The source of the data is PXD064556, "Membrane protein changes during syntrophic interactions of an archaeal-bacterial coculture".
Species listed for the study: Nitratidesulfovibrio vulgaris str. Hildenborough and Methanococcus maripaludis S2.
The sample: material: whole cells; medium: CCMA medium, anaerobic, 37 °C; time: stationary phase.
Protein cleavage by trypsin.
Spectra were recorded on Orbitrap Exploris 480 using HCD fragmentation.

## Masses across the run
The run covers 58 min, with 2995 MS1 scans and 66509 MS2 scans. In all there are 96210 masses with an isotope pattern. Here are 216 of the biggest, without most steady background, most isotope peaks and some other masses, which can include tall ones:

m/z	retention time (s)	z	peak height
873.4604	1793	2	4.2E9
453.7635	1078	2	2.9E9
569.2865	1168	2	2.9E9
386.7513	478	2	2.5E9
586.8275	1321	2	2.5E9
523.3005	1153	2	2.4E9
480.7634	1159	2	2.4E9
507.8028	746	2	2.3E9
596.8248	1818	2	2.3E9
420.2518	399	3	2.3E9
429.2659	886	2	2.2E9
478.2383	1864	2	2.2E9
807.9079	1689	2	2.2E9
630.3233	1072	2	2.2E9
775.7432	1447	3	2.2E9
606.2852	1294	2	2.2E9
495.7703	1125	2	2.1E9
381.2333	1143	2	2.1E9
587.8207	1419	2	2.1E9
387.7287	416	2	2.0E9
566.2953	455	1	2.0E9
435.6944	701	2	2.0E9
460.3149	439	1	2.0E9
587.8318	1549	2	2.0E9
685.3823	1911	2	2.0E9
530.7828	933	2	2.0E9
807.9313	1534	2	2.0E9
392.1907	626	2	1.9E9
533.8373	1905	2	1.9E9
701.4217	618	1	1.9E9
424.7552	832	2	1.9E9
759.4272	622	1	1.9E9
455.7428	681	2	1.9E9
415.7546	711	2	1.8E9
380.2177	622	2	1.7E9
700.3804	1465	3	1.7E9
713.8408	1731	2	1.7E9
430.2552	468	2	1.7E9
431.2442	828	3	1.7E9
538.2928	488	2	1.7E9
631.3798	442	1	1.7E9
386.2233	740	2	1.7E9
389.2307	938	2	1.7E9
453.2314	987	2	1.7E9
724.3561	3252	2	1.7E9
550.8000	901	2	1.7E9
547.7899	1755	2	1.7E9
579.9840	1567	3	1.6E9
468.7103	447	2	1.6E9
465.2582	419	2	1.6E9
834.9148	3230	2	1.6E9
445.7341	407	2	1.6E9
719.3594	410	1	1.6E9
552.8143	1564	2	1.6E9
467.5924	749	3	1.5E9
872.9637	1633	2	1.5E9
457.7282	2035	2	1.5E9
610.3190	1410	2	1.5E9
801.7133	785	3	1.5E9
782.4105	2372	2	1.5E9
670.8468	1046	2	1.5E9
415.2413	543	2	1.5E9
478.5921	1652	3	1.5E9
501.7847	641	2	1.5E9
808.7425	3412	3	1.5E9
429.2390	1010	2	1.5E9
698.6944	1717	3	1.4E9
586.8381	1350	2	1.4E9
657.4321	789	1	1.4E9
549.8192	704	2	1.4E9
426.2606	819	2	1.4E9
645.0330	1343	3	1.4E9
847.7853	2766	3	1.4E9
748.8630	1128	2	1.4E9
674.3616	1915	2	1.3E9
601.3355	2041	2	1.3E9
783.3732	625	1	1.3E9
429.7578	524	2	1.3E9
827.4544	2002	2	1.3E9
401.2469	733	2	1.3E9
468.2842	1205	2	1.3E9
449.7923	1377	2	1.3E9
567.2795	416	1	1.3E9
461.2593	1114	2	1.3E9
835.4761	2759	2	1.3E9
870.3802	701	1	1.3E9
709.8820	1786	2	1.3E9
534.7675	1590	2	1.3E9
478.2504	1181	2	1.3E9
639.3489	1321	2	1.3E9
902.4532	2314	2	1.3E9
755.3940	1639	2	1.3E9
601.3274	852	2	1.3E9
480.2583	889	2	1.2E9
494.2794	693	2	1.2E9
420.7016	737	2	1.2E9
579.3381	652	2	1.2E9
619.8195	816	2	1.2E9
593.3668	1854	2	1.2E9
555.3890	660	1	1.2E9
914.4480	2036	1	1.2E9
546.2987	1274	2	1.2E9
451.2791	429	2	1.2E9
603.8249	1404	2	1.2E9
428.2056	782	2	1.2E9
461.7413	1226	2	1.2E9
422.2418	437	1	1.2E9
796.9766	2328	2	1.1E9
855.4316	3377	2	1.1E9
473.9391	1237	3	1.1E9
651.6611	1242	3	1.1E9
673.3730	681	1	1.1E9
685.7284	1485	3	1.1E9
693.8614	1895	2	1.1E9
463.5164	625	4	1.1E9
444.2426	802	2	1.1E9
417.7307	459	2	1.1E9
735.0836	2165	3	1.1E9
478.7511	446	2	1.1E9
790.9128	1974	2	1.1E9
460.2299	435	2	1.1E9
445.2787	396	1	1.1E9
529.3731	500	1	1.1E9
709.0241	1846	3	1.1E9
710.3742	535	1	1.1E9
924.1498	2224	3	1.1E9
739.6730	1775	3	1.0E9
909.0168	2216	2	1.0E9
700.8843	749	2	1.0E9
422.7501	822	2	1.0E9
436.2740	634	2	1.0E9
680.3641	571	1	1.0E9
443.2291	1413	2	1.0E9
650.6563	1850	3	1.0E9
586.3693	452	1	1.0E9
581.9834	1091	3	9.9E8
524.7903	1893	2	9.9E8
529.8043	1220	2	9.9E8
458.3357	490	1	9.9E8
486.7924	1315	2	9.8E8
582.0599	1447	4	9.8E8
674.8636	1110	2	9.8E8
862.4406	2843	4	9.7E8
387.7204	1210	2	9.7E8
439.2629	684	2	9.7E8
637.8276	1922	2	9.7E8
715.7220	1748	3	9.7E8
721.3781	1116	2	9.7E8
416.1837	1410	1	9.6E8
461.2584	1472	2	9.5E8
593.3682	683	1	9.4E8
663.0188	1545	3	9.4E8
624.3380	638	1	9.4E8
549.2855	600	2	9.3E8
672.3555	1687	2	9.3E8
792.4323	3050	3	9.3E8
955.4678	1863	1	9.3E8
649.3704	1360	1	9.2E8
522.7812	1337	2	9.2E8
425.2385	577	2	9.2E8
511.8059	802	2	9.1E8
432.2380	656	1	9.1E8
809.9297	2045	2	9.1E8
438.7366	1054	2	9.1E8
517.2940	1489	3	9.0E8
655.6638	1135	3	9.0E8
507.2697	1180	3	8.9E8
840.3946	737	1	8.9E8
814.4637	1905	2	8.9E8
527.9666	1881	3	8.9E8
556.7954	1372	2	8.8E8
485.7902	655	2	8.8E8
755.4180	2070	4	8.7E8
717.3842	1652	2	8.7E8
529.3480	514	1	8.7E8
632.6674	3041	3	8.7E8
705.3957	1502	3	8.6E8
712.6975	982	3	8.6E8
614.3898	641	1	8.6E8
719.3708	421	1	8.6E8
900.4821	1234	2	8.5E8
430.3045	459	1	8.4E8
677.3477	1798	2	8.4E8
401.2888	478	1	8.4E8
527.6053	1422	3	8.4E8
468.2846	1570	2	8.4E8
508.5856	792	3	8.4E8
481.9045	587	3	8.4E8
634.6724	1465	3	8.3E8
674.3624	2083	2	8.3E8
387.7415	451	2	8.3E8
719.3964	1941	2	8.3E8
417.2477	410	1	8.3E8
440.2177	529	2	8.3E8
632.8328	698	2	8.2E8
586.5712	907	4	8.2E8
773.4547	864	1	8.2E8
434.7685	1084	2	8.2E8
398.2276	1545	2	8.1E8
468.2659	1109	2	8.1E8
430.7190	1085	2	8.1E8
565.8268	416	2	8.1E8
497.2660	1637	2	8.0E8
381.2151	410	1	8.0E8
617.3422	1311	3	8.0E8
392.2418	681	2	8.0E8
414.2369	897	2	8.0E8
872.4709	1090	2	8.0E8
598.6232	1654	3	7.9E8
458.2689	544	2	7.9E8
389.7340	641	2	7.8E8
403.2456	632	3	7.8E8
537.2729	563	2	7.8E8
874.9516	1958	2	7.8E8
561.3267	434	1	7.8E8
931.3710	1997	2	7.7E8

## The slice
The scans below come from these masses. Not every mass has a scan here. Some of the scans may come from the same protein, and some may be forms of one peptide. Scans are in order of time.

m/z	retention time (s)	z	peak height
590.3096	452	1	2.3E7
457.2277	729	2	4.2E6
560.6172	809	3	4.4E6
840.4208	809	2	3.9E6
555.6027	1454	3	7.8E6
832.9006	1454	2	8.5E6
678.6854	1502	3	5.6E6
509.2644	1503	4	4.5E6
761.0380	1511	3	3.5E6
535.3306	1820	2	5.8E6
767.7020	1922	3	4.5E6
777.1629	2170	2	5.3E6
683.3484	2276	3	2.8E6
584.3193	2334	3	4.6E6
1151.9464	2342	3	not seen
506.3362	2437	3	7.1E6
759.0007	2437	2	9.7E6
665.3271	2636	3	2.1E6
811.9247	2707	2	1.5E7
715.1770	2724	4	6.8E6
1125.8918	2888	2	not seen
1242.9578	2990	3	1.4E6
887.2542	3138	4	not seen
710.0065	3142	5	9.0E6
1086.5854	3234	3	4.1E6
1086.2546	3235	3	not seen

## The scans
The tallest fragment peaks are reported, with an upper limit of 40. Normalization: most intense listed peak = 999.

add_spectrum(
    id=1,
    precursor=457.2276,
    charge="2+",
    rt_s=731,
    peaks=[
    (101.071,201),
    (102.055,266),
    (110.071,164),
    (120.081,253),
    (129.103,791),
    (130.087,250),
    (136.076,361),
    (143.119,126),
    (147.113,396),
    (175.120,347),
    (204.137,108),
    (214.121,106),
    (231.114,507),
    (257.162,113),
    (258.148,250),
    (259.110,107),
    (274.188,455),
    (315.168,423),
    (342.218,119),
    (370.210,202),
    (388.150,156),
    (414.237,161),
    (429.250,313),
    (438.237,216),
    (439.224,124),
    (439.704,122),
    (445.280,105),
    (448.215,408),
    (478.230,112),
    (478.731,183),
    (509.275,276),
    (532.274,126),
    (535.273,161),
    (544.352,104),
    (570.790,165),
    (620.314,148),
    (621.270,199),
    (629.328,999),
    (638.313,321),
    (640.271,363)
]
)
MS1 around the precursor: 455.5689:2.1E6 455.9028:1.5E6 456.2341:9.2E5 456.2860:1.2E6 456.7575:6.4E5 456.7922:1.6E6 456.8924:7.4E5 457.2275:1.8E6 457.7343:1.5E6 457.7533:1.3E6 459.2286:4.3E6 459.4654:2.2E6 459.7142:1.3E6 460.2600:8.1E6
Peptide matches: {"QFEAYQK": 0.85, "anything else": 0.15}
Labelled peaks: y1-H2O+ = 129.103, prec-H2O++ = 448.215, y1+ = 147.113, Imm-Y = 136.076, y5+ = 638.313, y4+ = 509.275, Imm-E = 102.055, Imm-F = 120.081, y1-NH3+ = 130.087, y2-NH3+ = 258.148, y3+ = 438.237, a1+ = 101.071, b5-H2O+ = 621.270, b3-NH3+ = 388.150, y5-H2O+ = 620.314, y2-H2O+ = 257.162, b2-NH3+ = 259.110

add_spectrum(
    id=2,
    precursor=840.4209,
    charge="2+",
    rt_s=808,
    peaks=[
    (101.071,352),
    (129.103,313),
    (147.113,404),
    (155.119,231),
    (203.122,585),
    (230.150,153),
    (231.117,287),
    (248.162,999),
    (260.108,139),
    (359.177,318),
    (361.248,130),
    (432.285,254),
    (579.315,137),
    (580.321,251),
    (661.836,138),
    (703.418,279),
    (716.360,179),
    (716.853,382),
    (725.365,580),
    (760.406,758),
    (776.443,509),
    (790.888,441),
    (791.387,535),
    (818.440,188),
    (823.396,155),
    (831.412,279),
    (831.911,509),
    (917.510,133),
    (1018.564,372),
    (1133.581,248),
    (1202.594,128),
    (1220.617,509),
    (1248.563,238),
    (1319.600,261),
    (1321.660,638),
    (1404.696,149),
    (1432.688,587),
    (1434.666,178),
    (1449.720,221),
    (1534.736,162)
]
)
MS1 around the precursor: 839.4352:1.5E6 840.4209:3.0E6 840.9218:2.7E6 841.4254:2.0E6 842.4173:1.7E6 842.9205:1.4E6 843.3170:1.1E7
Peptide matches: {"VMQTSDTVDRDAITK": 0.99}
Labelled peaks: y2+ = 248.162, y12+ = 1321.660, b13+ = 1432.688, a2+ = 203.122, y13++ = 725.365, y14++ M+1 = 791.387, prec-NH3++ = 831.911, y11+ = 1220.617, y14++ = 790.888, y1+ = 147.113, b13++ = 716.853, y9+ = 1018.564, Imm-Q = 101.071, b3+ = 359.177, y1-H2O+ = 129.103, b2+ = 231.117, prec-H2O++ = 831.412, y6+ = 703.418, b12+ = 1319.600, y4+ = 432.285, y10+ = 1133.581, b11+ = 1248.563, y13+ = 1449.720, y7+ = 818.440, y13-H2O++ = 716.360, y2-H2O+ = 230.150, a13+ = 1404.696, int MQ = 260.108, y8+ = 917.510, y3+ = 361.248, y11-H2O+ = 1202.594

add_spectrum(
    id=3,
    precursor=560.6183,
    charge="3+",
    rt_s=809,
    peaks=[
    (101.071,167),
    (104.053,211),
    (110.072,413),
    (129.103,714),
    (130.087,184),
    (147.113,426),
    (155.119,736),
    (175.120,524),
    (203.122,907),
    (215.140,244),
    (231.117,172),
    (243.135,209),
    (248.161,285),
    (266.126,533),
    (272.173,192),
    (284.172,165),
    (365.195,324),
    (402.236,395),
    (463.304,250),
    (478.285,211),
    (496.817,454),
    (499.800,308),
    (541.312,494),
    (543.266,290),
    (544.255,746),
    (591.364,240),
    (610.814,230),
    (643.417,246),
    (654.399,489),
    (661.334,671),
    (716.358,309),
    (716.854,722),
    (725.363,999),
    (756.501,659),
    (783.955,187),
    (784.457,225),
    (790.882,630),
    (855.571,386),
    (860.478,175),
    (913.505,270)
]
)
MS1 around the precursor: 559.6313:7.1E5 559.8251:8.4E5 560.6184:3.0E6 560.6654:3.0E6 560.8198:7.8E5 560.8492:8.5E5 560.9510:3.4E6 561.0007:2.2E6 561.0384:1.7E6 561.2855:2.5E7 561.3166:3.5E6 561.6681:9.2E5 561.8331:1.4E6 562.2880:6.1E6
The same neutral mass as scan 2, at another charge and at about the same time. Recurring here: scan 2's b2+, b13++, y1+, y2+, y13++ and y14++.
Peptide matches: {"VMQTSDTVDRDAITK": 0.90}
Labelled peaks: y13++ = 725.363, a2+ = 203.122, b13++ = 716.854, y1-H2O+ = 129.103, y12++ = 661.334, y14++ = 790.882, y1+ = 147.113, y13-H2O++ = 716.358, y2+ = 248.161, y11++ = 610.814, Imm-M = 104.053, y1-NH3+ = 130.087, b2+ = 231.117, Imm-Q = 101.071

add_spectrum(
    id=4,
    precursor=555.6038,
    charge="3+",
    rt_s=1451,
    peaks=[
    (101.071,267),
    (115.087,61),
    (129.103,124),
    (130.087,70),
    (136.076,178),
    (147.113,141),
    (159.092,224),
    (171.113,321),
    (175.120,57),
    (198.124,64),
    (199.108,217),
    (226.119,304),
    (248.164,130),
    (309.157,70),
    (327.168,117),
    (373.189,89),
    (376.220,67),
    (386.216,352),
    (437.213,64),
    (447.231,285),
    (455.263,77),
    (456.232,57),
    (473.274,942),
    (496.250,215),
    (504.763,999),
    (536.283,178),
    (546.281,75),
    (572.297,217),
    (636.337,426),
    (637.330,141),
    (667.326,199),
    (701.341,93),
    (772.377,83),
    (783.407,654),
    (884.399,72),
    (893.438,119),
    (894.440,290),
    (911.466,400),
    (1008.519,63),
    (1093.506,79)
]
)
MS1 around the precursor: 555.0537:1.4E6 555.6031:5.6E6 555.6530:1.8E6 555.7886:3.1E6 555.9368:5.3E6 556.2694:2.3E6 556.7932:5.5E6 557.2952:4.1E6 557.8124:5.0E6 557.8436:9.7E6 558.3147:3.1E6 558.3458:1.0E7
Peptide matches: {"AEVHVMPEAEWPNR": 0.99}
Labelled peaks: y3+ = 386.216, Imm-W = 159.092, y4+ = 572.297, b6+ = 667.326, b5+ = 536.283, y5+ = 701.341, y6+ = 772.377, b10+ = 1093.506, y7-NH3+ = 884.399, b4+ = 437.213, y1+ = 175.120

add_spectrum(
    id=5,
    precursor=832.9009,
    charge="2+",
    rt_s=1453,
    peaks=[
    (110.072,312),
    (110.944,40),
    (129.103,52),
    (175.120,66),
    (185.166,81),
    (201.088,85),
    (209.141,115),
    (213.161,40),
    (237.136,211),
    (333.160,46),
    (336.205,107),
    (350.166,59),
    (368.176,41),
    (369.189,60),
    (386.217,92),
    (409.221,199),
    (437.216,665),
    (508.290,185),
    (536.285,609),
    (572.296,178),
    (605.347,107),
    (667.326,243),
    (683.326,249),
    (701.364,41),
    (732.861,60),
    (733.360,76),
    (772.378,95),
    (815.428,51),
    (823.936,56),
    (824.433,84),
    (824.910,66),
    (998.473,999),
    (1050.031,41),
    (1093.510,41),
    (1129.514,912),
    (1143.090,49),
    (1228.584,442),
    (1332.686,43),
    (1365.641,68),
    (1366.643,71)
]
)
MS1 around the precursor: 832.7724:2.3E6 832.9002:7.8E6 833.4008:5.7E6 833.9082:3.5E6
The same neutral mass as scan 4, at another charge and at about the same time. The peaks in common include scan 4's b4+, b5+, b6+, b10+, y1+, y3+, y4+ and y6+.
Peptide matches: {"AEVHVMPEAEWPNR": 0.99}
Labelled peaks: y8+ = 998.473, y9+ = 1129.514, b4+ = 437.216, b5+ = 536.285, y10+ = 1228.584, Imm-H = 110.072, y11++ = 683.326, b6+ = 667.326, int VH = 237.136, a4+ = 409.221, a5+ = 508.290, y4+ = 572.296, int VH-CO = 209.141, int VHV = 336.205, y6+ = 772.378, y3+ = 386.217, b2+ = 201.088, y12++ M+1 = 733.360, y11+ M+1 = 1366.643, y11+ = 1365.641, y1+ = 175.120, y3-NH3+ = 369.189, y12++ = 732.861, int HVM = 368.176, b10+ = 1093.510

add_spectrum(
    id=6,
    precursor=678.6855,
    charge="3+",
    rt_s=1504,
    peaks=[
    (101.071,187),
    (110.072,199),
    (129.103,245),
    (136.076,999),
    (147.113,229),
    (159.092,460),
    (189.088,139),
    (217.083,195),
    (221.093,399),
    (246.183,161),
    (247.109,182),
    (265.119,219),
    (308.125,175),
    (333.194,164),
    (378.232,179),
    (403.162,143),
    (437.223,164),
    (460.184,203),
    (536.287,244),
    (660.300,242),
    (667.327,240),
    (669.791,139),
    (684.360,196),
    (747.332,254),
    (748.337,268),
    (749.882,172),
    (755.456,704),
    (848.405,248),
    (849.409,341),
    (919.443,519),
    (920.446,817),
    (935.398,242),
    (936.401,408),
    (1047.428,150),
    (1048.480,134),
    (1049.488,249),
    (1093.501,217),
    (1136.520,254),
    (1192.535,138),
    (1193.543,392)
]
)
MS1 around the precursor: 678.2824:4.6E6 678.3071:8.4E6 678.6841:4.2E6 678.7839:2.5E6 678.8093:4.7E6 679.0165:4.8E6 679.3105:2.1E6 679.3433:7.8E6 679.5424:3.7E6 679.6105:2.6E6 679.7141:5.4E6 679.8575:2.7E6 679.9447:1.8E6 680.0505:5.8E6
Relative to scan 4, the neutral mass is about 369.25 Da heavier. Recurring here: that scan's b5+, b6+ and b10+. Moved by the same mass: scan 4's y3+ to 755.456 (y7+ here).
Peptide matches: {"AEVHVMPEAEWPNRLAGK": 0.90}
Labelled peaks: y7+ = 755.456, Imm-W = 159.092, y1-H2O+ = 129.103, b5+ = 536.287, b6+ = 667.327, y1+ = 147.113, b10+ = 1093.501, Imm-H = 110.072, y12++ = 684.360, y7++ = 378.232, y13++ = 749.882

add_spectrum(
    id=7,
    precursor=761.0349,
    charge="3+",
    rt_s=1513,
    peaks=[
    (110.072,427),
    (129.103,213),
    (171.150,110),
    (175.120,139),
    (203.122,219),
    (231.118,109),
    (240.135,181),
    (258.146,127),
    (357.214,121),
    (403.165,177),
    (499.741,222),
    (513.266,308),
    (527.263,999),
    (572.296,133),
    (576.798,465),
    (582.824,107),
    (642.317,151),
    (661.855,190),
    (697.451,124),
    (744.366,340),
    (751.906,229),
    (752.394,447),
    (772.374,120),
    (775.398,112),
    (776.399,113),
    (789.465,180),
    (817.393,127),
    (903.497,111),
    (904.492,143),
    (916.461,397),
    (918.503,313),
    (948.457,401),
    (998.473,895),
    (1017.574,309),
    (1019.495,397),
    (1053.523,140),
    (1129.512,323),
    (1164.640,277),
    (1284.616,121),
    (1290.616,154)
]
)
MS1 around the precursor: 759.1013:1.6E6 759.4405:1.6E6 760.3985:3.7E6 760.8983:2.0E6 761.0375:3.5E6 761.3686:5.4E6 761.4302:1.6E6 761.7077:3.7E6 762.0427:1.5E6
Relative to scan 4, the neutral mass is about 616.29 Da heavier. The peaks in common include scan 4's y1+, y4+ and y6+. Moved by the same mass: scan 4's b4+ to 1053.523 (b9+ here).
Peptide matches: {"METVRAEVHVMPEAEWPNR": 0.99}
Labelled peaks: b9++ = 527.263, y8+ = 998.473, b10++ = 576.798, Imm-H = 110.072, b16++ = 948.457, b8+ = 916.461, y9+ = 1129.512, y8++ = 499.741, b11++ = 642.317, b9+ = 1053.523, y1+ = 175.120, y4+ = 572.296, b7+ = 817.393, y6+ = 772.374
Apparently also in the isolation window: MVGDVAGFGPEQASR (2+), giving b2+ = 231.118, b4+ = 403.165, y7+ = 744.366, y10+ = 1019.495, y13+ = 1290.616

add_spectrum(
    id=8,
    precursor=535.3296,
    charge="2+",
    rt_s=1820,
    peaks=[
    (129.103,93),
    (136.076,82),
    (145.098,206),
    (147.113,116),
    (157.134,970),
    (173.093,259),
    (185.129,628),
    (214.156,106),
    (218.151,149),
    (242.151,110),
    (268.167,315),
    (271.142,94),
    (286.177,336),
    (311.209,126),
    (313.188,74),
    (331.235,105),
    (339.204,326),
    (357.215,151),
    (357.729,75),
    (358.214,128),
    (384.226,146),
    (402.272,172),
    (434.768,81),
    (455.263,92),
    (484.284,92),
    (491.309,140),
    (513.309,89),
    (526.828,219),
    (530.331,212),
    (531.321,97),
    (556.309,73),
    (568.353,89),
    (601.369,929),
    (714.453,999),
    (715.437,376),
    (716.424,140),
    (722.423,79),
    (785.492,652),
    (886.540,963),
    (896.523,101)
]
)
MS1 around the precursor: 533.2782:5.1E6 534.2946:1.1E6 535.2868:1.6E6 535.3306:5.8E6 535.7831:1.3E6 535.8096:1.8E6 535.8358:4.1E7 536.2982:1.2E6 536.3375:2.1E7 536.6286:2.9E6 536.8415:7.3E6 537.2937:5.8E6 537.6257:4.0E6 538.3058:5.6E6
Peptide matches: {"QIIPGMAVLK": 0.35, "LNLAQAQLAK": 0.05, "anything else": 0.60}
Another sequence also explains some of the peaks.
Labelled peaks, assuming the first: y7++ = 358.214, y1+ = 147.113, b2+ = 242.151, a2+ = 214.156, y1-H2O+ = 129.103

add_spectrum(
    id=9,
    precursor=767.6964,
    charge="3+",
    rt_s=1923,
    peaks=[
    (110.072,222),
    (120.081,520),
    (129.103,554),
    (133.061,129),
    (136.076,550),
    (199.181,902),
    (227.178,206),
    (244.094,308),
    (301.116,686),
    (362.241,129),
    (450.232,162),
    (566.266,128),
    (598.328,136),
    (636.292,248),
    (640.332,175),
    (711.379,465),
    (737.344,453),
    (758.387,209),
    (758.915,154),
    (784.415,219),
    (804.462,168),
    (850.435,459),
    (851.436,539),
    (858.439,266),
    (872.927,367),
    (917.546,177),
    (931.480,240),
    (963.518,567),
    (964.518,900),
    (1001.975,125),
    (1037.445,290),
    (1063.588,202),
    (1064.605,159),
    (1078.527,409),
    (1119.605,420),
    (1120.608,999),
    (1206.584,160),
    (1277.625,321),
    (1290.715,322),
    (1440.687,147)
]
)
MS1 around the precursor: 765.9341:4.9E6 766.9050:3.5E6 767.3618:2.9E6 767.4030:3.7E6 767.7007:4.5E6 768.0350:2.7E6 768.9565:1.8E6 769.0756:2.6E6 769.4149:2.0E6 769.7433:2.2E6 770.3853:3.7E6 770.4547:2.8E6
Peptide matches: no confident match
Part of the spectrum fits: IIGDNTDMYAQGYFAYDSKK (3+), giving b2+ = 227.178, y3+ = 362.241, y5+ = 640.332, y7+ = 858.439, y9+ = 1078.527, y10+ = 1206.584, y12+ = 1440.687

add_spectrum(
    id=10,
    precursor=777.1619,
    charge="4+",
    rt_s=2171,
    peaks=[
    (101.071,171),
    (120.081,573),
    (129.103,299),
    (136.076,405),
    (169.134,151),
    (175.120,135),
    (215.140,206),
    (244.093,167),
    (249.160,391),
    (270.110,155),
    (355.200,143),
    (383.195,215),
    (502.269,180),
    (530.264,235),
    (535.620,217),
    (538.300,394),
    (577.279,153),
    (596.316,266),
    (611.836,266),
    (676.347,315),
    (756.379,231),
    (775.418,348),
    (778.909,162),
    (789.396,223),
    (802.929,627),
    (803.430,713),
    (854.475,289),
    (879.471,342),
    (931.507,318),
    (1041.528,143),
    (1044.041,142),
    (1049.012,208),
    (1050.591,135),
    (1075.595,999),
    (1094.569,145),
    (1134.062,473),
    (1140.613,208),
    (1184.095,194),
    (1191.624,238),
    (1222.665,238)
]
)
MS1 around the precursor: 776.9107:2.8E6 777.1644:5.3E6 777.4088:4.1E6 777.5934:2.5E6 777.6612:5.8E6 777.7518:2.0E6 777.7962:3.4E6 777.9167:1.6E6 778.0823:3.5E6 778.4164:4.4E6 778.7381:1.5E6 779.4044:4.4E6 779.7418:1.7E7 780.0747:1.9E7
Peptide matches: unknown

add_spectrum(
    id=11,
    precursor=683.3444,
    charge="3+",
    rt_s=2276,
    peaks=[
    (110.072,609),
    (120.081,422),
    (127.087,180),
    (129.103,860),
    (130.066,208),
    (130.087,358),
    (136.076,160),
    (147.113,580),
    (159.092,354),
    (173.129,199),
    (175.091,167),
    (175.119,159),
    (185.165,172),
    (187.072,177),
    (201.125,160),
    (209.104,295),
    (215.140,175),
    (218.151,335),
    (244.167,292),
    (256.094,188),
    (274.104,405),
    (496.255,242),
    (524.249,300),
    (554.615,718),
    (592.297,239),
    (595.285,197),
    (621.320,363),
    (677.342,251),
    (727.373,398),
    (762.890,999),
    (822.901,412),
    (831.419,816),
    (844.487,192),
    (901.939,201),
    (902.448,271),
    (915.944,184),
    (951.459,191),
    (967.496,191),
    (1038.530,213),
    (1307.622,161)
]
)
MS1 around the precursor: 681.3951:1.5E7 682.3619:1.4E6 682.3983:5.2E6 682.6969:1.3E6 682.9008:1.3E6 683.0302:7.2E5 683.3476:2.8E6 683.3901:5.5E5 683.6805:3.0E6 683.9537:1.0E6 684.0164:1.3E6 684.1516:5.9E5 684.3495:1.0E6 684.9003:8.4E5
Peptide matches: {"ADSIHATFASALRDMGWAK": 0.99}
Labelled peaks: y14++ = 762.890, y1-H2O+ = 129.103, y15++ = 831.419, Imm-H = 110.072, y1+ = 147.113, Imm-F = 120.081, b16++ = 822.901, b3+ = 274.104, y13++ = 727.373, y17+++ = 621.320, y1-NH3+ = 130.087, Imm-W = 159.092, y2+ = 218.151, b5+ = 524.249, int HA = 209.104, prec-H2O+++ = 677.342, a5+ = 496.255, y5+ = 592.297, b6+ = 595.285, b18++ = 951.459, b3-H2O+ = 256.094, b17++ = 915.944, b2+ = 187.072, y2-NH3+ = 201.125

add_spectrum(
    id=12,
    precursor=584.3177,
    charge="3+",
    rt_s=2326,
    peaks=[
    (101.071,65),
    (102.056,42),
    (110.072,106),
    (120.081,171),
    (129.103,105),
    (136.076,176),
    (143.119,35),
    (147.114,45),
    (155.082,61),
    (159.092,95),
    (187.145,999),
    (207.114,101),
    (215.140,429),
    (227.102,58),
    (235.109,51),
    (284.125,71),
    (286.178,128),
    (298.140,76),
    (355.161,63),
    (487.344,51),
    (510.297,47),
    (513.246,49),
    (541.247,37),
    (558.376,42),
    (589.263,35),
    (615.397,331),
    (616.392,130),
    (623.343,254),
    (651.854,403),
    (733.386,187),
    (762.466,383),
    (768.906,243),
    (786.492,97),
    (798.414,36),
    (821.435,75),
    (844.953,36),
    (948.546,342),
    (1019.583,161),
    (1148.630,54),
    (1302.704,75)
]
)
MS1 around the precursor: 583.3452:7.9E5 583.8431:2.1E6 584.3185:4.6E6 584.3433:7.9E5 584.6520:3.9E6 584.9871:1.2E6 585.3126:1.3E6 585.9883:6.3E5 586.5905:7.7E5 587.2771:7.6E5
Peptide matches: {"TLAYGPEAWFGAALRK": 0.99}
Labelled peaks: a2+ = 187.145, b2+ = 215.140, y12++ = 651.854, y7+ = 762.466, y8+ = 948.546, y6+ = 615.397, y11++ = 623.343, y14++ = 768.906, y13++ = 733.386, Imm-Y = 136.076, Imm-F = 120.081, y9+ = 1019.583, b3+ = 286.178, y1-H2O+ = 129.103, int AY-CO = 207.114, Imm-W = 159.092, int PEA = 298.140, y12+ = 1302.704, int GPE = 284.125, int GPEA = 355.161, int GP = 155.082, int PE = 227.102, y10+ = 1148.630, int AY = 235.109, y9++ = 510.297, y1+ = 147.114, y5+ = 558.376, Imm-E = 102.056

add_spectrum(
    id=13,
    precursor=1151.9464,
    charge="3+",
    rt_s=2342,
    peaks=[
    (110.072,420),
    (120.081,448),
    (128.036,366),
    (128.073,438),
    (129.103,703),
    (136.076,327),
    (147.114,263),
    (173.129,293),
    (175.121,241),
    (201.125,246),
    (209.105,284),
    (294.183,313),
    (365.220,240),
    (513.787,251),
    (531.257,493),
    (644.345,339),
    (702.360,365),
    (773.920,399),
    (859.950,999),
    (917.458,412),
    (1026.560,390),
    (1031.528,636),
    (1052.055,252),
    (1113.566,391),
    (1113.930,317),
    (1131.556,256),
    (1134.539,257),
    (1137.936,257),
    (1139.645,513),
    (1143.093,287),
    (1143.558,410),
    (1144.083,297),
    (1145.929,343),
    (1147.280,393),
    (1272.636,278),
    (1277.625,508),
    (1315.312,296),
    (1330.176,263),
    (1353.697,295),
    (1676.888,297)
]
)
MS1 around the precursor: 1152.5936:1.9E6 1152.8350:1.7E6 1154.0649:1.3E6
Peptide matches: none found

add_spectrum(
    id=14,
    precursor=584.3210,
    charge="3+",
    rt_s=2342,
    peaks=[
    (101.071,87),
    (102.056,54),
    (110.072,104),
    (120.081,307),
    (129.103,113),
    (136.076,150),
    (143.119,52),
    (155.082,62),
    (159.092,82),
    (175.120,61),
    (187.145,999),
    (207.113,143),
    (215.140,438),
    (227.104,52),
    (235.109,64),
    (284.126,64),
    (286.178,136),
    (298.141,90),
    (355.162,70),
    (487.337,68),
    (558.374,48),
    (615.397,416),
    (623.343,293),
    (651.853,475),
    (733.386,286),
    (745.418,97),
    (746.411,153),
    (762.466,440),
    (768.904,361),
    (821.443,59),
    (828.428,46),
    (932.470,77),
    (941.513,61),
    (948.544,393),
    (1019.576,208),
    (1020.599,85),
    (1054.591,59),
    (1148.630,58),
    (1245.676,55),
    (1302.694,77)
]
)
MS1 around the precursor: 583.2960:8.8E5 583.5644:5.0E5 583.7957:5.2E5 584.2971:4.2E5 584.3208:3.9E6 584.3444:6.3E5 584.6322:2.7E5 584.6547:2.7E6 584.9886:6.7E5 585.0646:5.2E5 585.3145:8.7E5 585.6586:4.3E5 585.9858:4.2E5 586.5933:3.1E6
Same precursor as scan 12 and at about the same time. Recurring here: that scan's y8+, y9+, y10+, y11++, y12+, y12++, y13++ and y14++.
Peptide matches: {"TLAYGPEAWFGAALRK": 0.99}
Labelled peaks: a2+ = 187.145, y12++ = 651.853, y7+ = 762.466, b2+ = 215.140, y6+ = 615.397, y8+ = 948.544, y14++ = 768.904, Imm-F = 120.081, y11++ = 623.343, y13++ = 733.386, y9+ = 1019.576, Imm-Y = 136.076, int AY-CO = 207.113, b3+ = 286.178, y1-H2O+ = 129.103, int PEA = 298.141, Imm-W = 159.092, y12+ = 1302.694, int GPEA = 355.162, y4+ = 487.337, int AY = 235.109, int GPE = 284.126, int GP = 155.082, y10+ = 1148.630, y11+ = 1245.676, Imm-E = 102.056, int PE = 227.104, y5+ = 558.374

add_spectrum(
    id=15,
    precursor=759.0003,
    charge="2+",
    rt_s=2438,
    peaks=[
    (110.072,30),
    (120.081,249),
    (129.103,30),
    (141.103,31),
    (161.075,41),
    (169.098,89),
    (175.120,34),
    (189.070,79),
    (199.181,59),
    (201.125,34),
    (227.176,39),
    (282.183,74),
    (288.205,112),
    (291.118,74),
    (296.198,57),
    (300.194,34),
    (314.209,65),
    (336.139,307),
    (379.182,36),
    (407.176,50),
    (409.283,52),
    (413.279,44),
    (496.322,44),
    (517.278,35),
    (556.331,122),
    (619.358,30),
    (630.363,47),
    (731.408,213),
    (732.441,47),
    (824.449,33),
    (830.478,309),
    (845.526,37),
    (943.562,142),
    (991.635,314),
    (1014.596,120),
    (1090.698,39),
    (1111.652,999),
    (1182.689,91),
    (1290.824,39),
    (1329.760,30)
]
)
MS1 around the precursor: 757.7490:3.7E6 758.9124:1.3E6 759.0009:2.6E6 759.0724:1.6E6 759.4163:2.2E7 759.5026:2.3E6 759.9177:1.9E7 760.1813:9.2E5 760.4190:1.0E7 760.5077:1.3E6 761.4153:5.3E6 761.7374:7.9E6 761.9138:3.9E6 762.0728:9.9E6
Peptide matches: {"LLSLVPSIHIALLK": 0.90}
Labelled peaks: y9+ = 991.635, b3+ = 314.209, a2+ = 199.181, b3-H2O+ = 296.198, b4-H2O+ = 409.283, y9++ = 496.322, y10+ = 1090.698, y12+ = 1290.824, b2+ = 227.176, Imm-H = 110.072, y1-H2O+ = 129.103
Apparently also in the isolation window: GMFAPAIVTINDLR (2+), giving y1+ = 175.120, b2+ = 189.070, y2+ = 288.205, b3+ = 336.139, b4+ = 407.176, y4+ = 517.278, y5+ = 630.363, y6+ = 731.408, y7+ = 830.478, y8+ = 943.562, y9+ = 1014.596, y10+ = 1111.652, y11+ = 1182.689, y12+ = 1329.760

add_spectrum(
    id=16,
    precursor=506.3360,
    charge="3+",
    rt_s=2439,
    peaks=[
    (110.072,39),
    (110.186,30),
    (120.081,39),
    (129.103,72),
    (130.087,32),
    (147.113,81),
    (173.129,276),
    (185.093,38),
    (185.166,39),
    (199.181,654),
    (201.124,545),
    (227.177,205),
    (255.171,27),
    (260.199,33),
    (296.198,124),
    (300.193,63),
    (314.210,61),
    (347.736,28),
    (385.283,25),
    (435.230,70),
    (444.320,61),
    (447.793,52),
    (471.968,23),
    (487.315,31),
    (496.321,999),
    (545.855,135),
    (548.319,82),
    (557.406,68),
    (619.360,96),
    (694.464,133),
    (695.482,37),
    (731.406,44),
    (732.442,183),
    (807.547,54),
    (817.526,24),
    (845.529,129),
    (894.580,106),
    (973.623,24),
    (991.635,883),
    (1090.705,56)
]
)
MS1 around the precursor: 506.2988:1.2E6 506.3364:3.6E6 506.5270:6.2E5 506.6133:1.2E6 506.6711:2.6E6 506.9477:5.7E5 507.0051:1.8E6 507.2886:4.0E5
Same neutral mass as scan 15, at another charge and at about the same time. Shared peaks include that scan's b2+, b3+, y9+, y9++ and y10+.
Peptide matches: {"LLSLVPSIHIALLK": 0.99}
Labelled peaks: y9++ = 496.321, y9+ = 991.635, a2+ = 199.181, int LS = 201.124, int LS-CO = 173.129, b2+ = 227.177, y10++ = 545.855, y6+ = 694.464, b3-H2O+ = 296.198, y8+ = 894.580, int PSIHIA = 619.360, int PSIHI = 548.319, y1+ = 147.113, y1-H2O+ = 129.103, y5+ = 557.406, int SLV = 300.193, b3+ = 314.210, y4+ = 444.320, y10+ = 1090.705, y7+ = 807.547, y8++ = 447.793, Imm-H = 110.072, int PS = 185.093, y2+ = 260.199, y1-NH3+ = 130.087, y9-H2O++ = 487.315, y6++ = 347.736, y9-H2O+ = 973.623

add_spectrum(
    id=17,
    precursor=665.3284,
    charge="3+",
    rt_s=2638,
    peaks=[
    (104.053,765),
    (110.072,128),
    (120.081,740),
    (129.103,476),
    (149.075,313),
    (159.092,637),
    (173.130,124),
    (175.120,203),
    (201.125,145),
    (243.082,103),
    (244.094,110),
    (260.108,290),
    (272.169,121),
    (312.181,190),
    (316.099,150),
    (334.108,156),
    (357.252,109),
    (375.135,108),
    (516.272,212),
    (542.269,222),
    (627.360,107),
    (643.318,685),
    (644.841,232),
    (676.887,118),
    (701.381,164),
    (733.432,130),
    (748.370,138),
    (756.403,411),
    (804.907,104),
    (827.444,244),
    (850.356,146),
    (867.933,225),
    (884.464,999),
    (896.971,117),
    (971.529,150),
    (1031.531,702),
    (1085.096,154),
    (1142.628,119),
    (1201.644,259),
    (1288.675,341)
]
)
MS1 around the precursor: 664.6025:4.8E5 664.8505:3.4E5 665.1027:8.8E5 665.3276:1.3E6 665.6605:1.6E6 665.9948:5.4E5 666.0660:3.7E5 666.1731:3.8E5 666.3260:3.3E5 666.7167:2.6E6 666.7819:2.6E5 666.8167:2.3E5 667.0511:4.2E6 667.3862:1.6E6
Peptide matches: {"MQDSMLSGLFGALTTEHR": 0.99}
Labelled peaks: y8+ = 884.464, Imm-M = 104.053, Imm-F = 120.081, y9+ = 1031.531, y5+ = 643.318, y6+ = 756.403, y12+ = 1288.675, b2+ = 260.108, y11+ = 1201.644, y7+ = 827.444, y12++ = 644.841, y16++ = 867.933, y4+ = 542.269, y9++ = 516.272, y1+ = 175.120, y2+ = 312.181, y13++ = 701.381, int DSM = 334.108, int DSM-H2O = 316.099, b8+ = 850.356, int LS = 201.125, Imm-H = 110.072, int LS-CO = 173.130, int QD = 244.094, b3+ = 375.135, b2-NH3+ = 243.082

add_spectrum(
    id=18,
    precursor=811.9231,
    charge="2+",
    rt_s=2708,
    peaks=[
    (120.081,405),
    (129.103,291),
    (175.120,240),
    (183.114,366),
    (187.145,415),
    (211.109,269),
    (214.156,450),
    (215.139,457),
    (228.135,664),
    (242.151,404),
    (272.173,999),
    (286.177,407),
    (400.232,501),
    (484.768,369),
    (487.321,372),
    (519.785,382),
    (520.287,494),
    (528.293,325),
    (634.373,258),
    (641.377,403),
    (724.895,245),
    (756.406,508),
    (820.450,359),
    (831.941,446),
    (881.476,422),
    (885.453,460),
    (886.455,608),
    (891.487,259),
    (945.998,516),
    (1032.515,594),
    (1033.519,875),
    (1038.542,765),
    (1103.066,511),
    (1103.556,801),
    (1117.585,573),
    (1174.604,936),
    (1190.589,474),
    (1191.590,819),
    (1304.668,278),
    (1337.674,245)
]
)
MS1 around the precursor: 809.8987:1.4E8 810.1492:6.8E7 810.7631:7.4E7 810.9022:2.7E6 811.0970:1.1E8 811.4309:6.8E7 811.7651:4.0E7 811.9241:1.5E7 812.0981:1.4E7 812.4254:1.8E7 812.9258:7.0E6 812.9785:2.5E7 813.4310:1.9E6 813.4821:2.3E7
Against scan 12, the neutral mass is about 128.10 Da lighter. Shared peaks include that scan's b2+ and b3+. Shifted by that mass: that scan's y7+ to 634.373 (y6+ here), y8+ to 820.450 (y7+ here), y9+ to 891.487 (y8+ here), y12+ to 1174.604 (y11+ here).
Peptide matches: {"TLAYGPEAWFGAALR": 0.99}
Labelled peaks: y11+ = 1174.604, y10+ = 1117.585, b2+ = 215.139, a2+ = 187.145, b3+ = 286.177, Imm-F = 120.081, y7+ = 820.450, y8+ = 891.487, y6+ = 634.373, y12+ = 1337.674, y1+ = 175.120
Apparently also in the isolation window: QIVTAVGSGATAALSAFEDLQQPR (3+), giving b2+ = 242.151, y2+ = 272.173, y3+ = 400.232, y4+ = 528.293, y5+ = 641.377, y6+ = 756.406, y7+ = 885.453, y8+ = 1032.515, y9+ = 1103.556, y10+ = 1190.589

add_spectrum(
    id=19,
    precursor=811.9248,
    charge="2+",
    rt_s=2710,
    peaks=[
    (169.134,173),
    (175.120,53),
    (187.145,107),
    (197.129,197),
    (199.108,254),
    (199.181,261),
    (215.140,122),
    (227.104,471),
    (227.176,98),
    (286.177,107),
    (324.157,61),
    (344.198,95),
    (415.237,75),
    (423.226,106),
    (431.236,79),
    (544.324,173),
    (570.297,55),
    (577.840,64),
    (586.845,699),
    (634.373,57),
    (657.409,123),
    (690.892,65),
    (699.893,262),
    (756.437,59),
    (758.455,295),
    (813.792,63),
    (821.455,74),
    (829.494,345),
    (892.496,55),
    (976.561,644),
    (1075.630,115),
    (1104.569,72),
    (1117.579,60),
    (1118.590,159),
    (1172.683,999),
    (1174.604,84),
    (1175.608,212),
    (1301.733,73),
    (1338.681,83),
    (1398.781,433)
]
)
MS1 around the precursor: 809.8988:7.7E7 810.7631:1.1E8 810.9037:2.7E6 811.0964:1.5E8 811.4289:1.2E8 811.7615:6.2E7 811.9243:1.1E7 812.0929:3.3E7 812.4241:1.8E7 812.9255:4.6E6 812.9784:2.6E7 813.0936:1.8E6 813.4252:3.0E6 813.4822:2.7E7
Same precursor as scan 18 and at about the same time. The peaks in common include that scan's b2+, b3+, y1+, y6+, y10+ and y11+.
Peptide matches: {"TLAYGPEAWFGAALR": 0.90}
Labelled peaks: b2-H2O+ = 197.129, b2+ = 215.140, a2+ = 187.145, b3+ = 286.177, y11+ = 1174.604, y10+ = 1117.579, y6+ = 634.373, y1+ = 175.120

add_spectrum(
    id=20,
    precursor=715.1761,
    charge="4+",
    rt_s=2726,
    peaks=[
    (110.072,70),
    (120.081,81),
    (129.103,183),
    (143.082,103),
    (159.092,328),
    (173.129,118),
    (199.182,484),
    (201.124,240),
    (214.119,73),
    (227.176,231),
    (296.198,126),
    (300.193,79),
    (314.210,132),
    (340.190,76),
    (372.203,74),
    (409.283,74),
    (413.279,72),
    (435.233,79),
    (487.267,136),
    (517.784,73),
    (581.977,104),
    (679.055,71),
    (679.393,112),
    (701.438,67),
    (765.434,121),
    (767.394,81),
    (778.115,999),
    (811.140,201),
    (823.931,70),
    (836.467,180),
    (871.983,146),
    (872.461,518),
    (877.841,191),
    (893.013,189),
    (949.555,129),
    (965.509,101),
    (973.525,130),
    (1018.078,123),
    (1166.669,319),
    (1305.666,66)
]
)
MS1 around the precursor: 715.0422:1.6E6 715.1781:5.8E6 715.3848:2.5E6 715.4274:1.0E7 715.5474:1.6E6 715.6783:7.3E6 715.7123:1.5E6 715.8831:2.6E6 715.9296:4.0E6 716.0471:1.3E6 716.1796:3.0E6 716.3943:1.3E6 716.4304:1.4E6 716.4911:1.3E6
Against scan 16, this peptide measures about 1340.69 Da heavier. The peaks in common include that scan's b2+ and b3+. Moved by the same mass, divided by the ion's charge: scan 16's y6++ to 1018.078 (y19++ here), y9++ to 1166.669 (y22++ here).
Peptide matches: {"LLSLVPSIHIALLKADSIHATFASALR": 0.90}
Labelled peaks: y22+++ = 778.115, a2+ = 199.182, y22++ = 1166.669, int LS = 201.124, b2+ = 227.176, y23+++ = 811.140, y25+++ = 877.841, y17++ = 893.013, y8+ = 836.467, y9++ = 487.267, b3+ = 314.210, y9+ = 973.525, y18++ = 949.555, b3-H2O+ = 296.198, y19++ = 1018.078, y7+ = 765.434, int LS-CO = 173.129, y19+++ M+1 = 679.393, Imm-F = 120.081, int SLV = 300.193, b4-H2O+ = 409.283, int LSLV = 413.279, y19+++ = 679.055, Imm-H = 110.072

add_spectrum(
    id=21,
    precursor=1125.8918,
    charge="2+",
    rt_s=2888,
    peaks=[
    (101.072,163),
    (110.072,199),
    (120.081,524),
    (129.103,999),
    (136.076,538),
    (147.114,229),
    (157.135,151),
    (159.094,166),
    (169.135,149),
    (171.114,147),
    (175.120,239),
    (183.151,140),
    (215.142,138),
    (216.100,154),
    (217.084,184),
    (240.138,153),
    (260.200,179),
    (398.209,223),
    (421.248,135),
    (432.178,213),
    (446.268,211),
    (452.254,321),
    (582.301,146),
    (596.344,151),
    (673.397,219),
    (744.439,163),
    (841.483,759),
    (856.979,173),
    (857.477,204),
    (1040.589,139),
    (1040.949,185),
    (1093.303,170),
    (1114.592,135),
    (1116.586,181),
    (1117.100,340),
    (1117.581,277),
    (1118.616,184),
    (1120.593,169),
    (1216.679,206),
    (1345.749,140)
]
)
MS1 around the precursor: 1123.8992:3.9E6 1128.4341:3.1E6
Peptide matches: unidentified

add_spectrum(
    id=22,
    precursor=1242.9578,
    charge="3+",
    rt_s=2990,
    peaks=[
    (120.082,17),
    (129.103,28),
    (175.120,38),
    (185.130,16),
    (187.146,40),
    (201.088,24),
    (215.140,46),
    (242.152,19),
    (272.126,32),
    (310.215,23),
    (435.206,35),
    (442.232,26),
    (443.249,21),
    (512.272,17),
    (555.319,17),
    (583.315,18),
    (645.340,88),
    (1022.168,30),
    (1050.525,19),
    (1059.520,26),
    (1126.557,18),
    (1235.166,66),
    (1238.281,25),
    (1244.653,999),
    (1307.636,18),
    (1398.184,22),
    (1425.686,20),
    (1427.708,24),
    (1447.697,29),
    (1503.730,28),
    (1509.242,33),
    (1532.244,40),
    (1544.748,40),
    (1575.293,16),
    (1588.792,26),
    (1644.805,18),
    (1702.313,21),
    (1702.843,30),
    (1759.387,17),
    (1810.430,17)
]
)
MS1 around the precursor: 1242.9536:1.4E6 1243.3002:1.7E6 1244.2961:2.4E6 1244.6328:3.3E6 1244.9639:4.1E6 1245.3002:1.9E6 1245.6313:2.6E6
Peptide matches: none found

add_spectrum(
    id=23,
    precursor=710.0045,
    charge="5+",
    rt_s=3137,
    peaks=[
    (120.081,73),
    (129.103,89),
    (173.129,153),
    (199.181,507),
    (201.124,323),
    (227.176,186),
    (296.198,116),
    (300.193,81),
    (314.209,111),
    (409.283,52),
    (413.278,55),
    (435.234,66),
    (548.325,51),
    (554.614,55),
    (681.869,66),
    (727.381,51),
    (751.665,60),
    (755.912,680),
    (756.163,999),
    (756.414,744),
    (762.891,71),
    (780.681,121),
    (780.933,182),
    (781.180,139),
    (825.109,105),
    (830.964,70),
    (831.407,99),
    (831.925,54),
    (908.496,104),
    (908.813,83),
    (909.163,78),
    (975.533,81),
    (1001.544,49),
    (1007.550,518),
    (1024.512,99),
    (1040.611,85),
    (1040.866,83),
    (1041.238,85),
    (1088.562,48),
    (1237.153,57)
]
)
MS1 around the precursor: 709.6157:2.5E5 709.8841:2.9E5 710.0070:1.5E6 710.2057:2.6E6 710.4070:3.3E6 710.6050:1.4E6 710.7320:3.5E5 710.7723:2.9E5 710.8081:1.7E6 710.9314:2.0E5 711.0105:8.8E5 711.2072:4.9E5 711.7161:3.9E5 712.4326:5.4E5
Compared with scan 20, this peptide measures about 688.31 Da heavier. Recurring here: scan 20's b2+ and b3+. Moved by the same mass, divided by the ion's charge: that scan's y17++ to 1237.153 (y23++ here), y19+++ to 908.496 (y25+++ here), y22+++ to 1007.550 (y28+++ here).
Peptide matches: {"LLSLVPSIHIALLKADSIHATFASALRDMGWAK": 0.90}
Labelled peaks: y28+++ = 1007.550, a2+ = 199.181, y2-NH3+ = 201.124, b2+ = 227.176, b3-H2O+ = 296.198, b3+ = 314.209, y23+++ = 825.109, y25+++ = 908.496, y19++ = 1024.512, y1-H2O+ = 129.103, int SLV = 300.193, Imm-F = 120.081, y14++ = 762.891, int PSIH = 435.234, y23++ = 1237.153, y15+++ = 554.614, int LSLV = 413.278, b4-H2O+ = 409.283, int PSIHI = 548.325, y20++ = 1088.562

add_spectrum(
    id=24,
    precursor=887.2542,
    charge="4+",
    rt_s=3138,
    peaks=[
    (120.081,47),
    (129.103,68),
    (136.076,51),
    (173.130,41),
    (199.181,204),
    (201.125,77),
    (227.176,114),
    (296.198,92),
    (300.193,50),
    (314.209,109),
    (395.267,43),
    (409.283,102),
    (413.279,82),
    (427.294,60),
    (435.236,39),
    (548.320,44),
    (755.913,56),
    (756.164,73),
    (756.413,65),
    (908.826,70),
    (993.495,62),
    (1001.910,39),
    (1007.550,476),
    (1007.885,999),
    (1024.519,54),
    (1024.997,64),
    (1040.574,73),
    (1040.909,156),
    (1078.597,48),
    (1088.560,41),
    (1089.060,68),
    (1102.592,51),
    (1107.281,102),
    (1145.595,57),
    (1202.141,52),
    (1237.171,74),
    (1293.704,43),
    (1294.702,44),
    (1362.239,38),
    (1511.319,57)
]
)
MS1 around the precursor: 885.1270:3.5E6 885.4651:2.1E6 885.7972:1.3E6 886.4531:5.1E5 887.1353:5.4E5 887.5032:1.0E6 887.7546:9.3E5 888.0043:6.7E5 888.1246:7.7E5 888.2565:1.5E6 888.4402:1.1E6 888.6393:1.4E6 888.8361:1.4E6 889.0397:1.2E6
Same neutral mass as scan 23, in a different charge state and at about the same time. Recurring here: that scan's b2+, b3+, y19++, y20++, y23++ and y28+++.
Peptide matches: {"LLSLVPSIHIALLKADSIHATFASALRDMGWAK": 0.90}
Labelled peaks: y28+++ M+1 = 1007.885, y28+++ = 1007.550, a2+ = 199.181, y29+++ M+1 = 1040.909, b2+ = 227.176, b3+ = 314.209, y31+++ = 1107.281, b4-H2O+ = 409.283, b3-H2O+ = 296.198, int LSLV = 413.279, y2-NH3+ = 201.125, y23++ = 1237.171, y29+++ = 1040.574, y20++ M+1 = 1089.060, y1-H2O+ = 129.103, b4+ = 427.294, y19++ = 1024.519, int SLV = 300.193, Imm-F = 120.081, int PSIHI = 548.320, y24++ = 1293.704, y20++ = 1088.560, int PSIH = 435.236, y25++ = 1362.239

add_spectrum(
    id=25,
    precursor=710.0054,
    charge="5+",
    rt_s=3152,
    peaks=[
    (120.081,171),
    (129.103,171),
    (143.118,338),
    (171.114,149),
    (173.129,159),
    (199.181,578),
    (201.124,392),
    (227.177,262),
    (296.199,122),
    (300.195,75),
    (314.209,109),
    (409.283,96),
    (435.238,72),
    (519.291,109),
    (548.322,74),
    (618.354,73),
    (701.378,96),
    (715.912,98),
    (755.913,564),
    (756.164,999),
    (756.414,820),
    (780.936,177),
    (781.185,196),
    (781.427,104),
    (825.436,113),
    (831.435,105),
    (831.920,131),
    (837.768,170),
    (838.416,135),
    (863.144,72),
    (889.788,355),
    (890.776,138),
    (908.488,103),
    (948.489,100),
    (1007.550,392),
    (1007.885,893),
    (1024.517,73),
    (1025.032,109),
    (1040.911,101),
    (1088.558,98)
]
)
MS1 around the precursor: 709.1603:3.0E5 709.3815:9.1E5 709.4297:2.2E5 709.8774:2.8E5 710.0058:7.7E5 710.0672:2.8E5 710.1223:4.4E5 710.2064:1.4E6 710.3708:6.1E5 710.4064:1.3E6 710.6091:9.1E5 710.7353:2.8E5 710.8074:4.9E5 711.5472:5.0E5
The same neutral mass as scan 24, in a different charge state and at about the same time. Shared peaks include scan 24's b2+, b3+, y19++, y20++ and y28+++.
Peptide matches: {"LLSLVPSIHIALLKADSIHATFASALRDMGWAK": 0.60, "anything else": 0.40}
Labelled peaks: y28+++ M+1 = 1007.885, a2+ = 199.181, y28+++ = 1007.550, y2-NH3+ = 201.124, b2+ = 227.177, Imm-F = 120.081, y1-H2O+ = 129.103, b3-H2O+ = 296.199, b3+ = 314.209, y25+++ = 908.488, y20++ = 1088.558, b4-H2O+ = 409.283, int SLV = 300.195, int PSIHI = 548.322, y19++ = 1024.517, int PSIH = 435.238

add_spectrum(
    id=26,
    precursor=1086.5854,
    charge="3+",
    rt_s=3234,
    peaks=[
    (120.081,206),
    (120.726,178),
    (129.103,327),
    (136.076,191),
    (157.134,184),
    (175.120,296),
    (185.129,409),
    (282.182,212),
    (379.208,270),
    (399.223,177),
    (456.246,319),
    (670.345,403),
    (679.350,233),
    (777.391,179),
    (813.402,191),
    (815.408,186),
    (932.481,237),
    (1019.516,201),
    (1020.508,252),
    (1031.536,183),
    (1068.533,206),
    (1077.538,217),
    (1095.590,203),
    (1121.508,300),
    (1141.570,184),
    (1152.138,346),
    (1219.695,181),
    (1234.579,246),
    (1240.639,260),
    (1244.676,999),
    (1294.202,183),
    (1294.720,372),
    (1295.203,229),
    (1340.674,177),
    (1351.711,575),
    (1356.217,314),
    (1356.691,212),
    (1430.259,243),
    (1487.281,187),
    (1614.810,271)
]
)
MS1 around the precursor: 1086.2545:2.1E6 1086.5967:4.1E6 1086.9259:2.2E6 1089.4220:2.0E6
Peptide matches: {"IAVDGVDVGQLQVVTVSDLEGLEKLGGNLYR via the M+1 peak": 0.90}
Labelled peaks: y23++ = 1244.676, y25++ = 1351.711, b2+ = 185.129, b7+ = 670.345, b13+ = 1294.720, y21++ = 1152.138, b5+ = 456.246, y1+ = 175.120, y17++ = 932.481, y6+ = 679.350, y20++ = 1095.590, Imm-Y = 136.076, y28++ = 1487.281, a2+ = 157.134, y24++ = 1294.202, y11+ = 1219.695, b4+ = 399.223

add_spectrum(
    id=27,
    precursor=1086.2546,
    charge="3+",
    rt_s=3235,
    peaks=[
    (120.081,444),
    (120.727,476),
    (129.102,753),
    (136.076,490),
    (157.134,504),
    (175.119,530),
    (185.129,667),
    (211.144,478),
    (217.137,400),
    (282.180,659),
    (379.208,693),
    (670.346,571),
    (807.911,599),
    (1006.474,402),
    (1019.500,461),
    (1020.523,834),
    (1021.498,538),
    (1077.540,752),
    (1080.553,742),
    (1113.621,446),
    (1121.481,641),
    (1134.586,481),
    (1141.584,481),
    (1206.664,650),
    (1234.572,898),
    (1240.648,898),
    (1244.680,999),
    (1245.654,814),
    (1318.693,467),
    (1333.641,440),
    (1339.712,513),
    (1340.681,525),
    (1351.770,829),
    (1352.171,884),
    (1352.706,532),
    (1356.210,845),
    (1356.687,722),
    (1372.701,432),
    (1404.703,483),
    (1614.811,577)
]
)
Peptide matches: {"IAVDGVDVGQLQVVTVSDLEGLEKLGGNLYR": 0.60, "anything else": 0.40}
Labelled peaks: y23++ = 1244.680, b2+ = 185.129, b7+ = 670.346, y1+ = 175.119, a2+ = 157.134, Imm-Y = 136.076

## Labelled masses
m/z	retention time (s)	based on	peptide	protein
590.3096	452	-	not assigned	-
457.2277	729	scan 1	QFEAYQK	Flagellar basal-body rod protein, putative (Q72EQ7)
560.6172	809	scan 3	VMQTSDTVDRDAITK	Flagellar basal-body rod protein, putative (Q72EQ7)
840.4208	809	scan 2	VMQTSDTVDRDAITK	Flagellar basal-body rod protein, putative (Q72EQ7)
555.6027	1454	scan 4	AEVHVMPEAEWPNR	LUD domain-containing protein (Q72B57)
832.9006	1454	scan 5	AEVHVMPEAEWPNR	LUD domain-containing protein (Q72B57)
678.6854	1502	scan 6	AEVHVMPEAEWPNRLAGK	LUD domain-containing protein (Q72B57)
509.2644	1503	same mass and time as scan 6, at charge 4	AEVHVMPEAEWPNRLAGK	LUD domain-containing protein (Q72B57)
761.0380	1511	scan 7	METVRAEVHVMPEAEWPNR	LUD domain-containing protein (Q72B57)
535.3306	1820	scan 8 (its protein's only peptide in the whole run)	QIIPGMAVLK (only a guess)	Metallo-beta-lactamase family protein (Q727Q1), if the peptide is right (rests on one peptide)
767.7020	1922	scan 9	not assigned	-
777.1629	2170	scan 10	not assigned	-
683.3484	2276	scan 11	ADSIHATFASALRDMGWAK	LUD domain-containing protein (Q72B57)
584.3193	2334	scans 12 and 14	TLAYGPEAWFGAALRK	LUD domain-containing protein (Q72B57)
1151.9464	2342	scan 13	not assigned	-
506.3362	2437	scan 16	LLSLVPSIHIALLK	LUD domain-containing protein (Q72B57)
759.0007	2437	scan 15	LLSLVPSIHIALLK	LUD domain-containing protein (Q72B57)
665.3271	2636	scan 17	MQDSMLSGLFGALTTEHR	Flagellar basal-body rod protein, putative (Q72EQ7)
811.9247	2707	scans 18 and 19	TLAYGPEAWFGAALR	LUD domain-containing protein (Q72B57)
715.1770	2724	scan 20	LLSLVPSIHIALLKADSIHATFASALR	LUD domain-containing protein (Q72B57)
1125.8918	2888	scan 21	not assigned	-
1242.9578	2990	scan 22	not assigned	-
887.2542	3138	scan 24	LLSLVPSIHIALLKADSIHATFASALRDMGWAK	LUD domain-containing protein (Q72B57)
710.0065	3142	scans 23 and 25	LLSLVPSIHIALLKADSIHATFASALRDMGWAK	LUD domain-containing protein (Q72B57)
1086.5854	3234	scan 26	IAVDGVDVGQLQVVTVSDLEGLEKLGGNLYR via the M+1 peak	Flagellar basal-body rod protein, putative (Q72EQ7)
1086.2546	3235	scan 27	IAVDGVDVGQLQVVTVSDLEGLEKLGGNLYR (uncertain)	Flagellar basal-body rod protein, putative (Q72EQ7), if the peptide is right

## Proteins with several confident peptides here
- Scans 1, 2, 3, 17 and 26: 4 peptides of Flagellar basal-body rod protein, putative (DVU_0512, Q72EQ7, Nitratidesulfovibrio vulgaris). These scans cover residues 1-18, 161-191 and 234-255 of its 260 residues. Scan 27 may belong here too.
- Scans 4, 5, 6, 7, 11, 12, 14, 15, 16, 18, 19, 20, 23 and 24: 9 peptides of LUD domain-containing protein (DVU_1781, Q72B57, Nitratidesulfovibrio vulgaris). These scans cover residues 51-73, 81-96 and 151-183 of its 221 residues. Scan 25 may belong here too.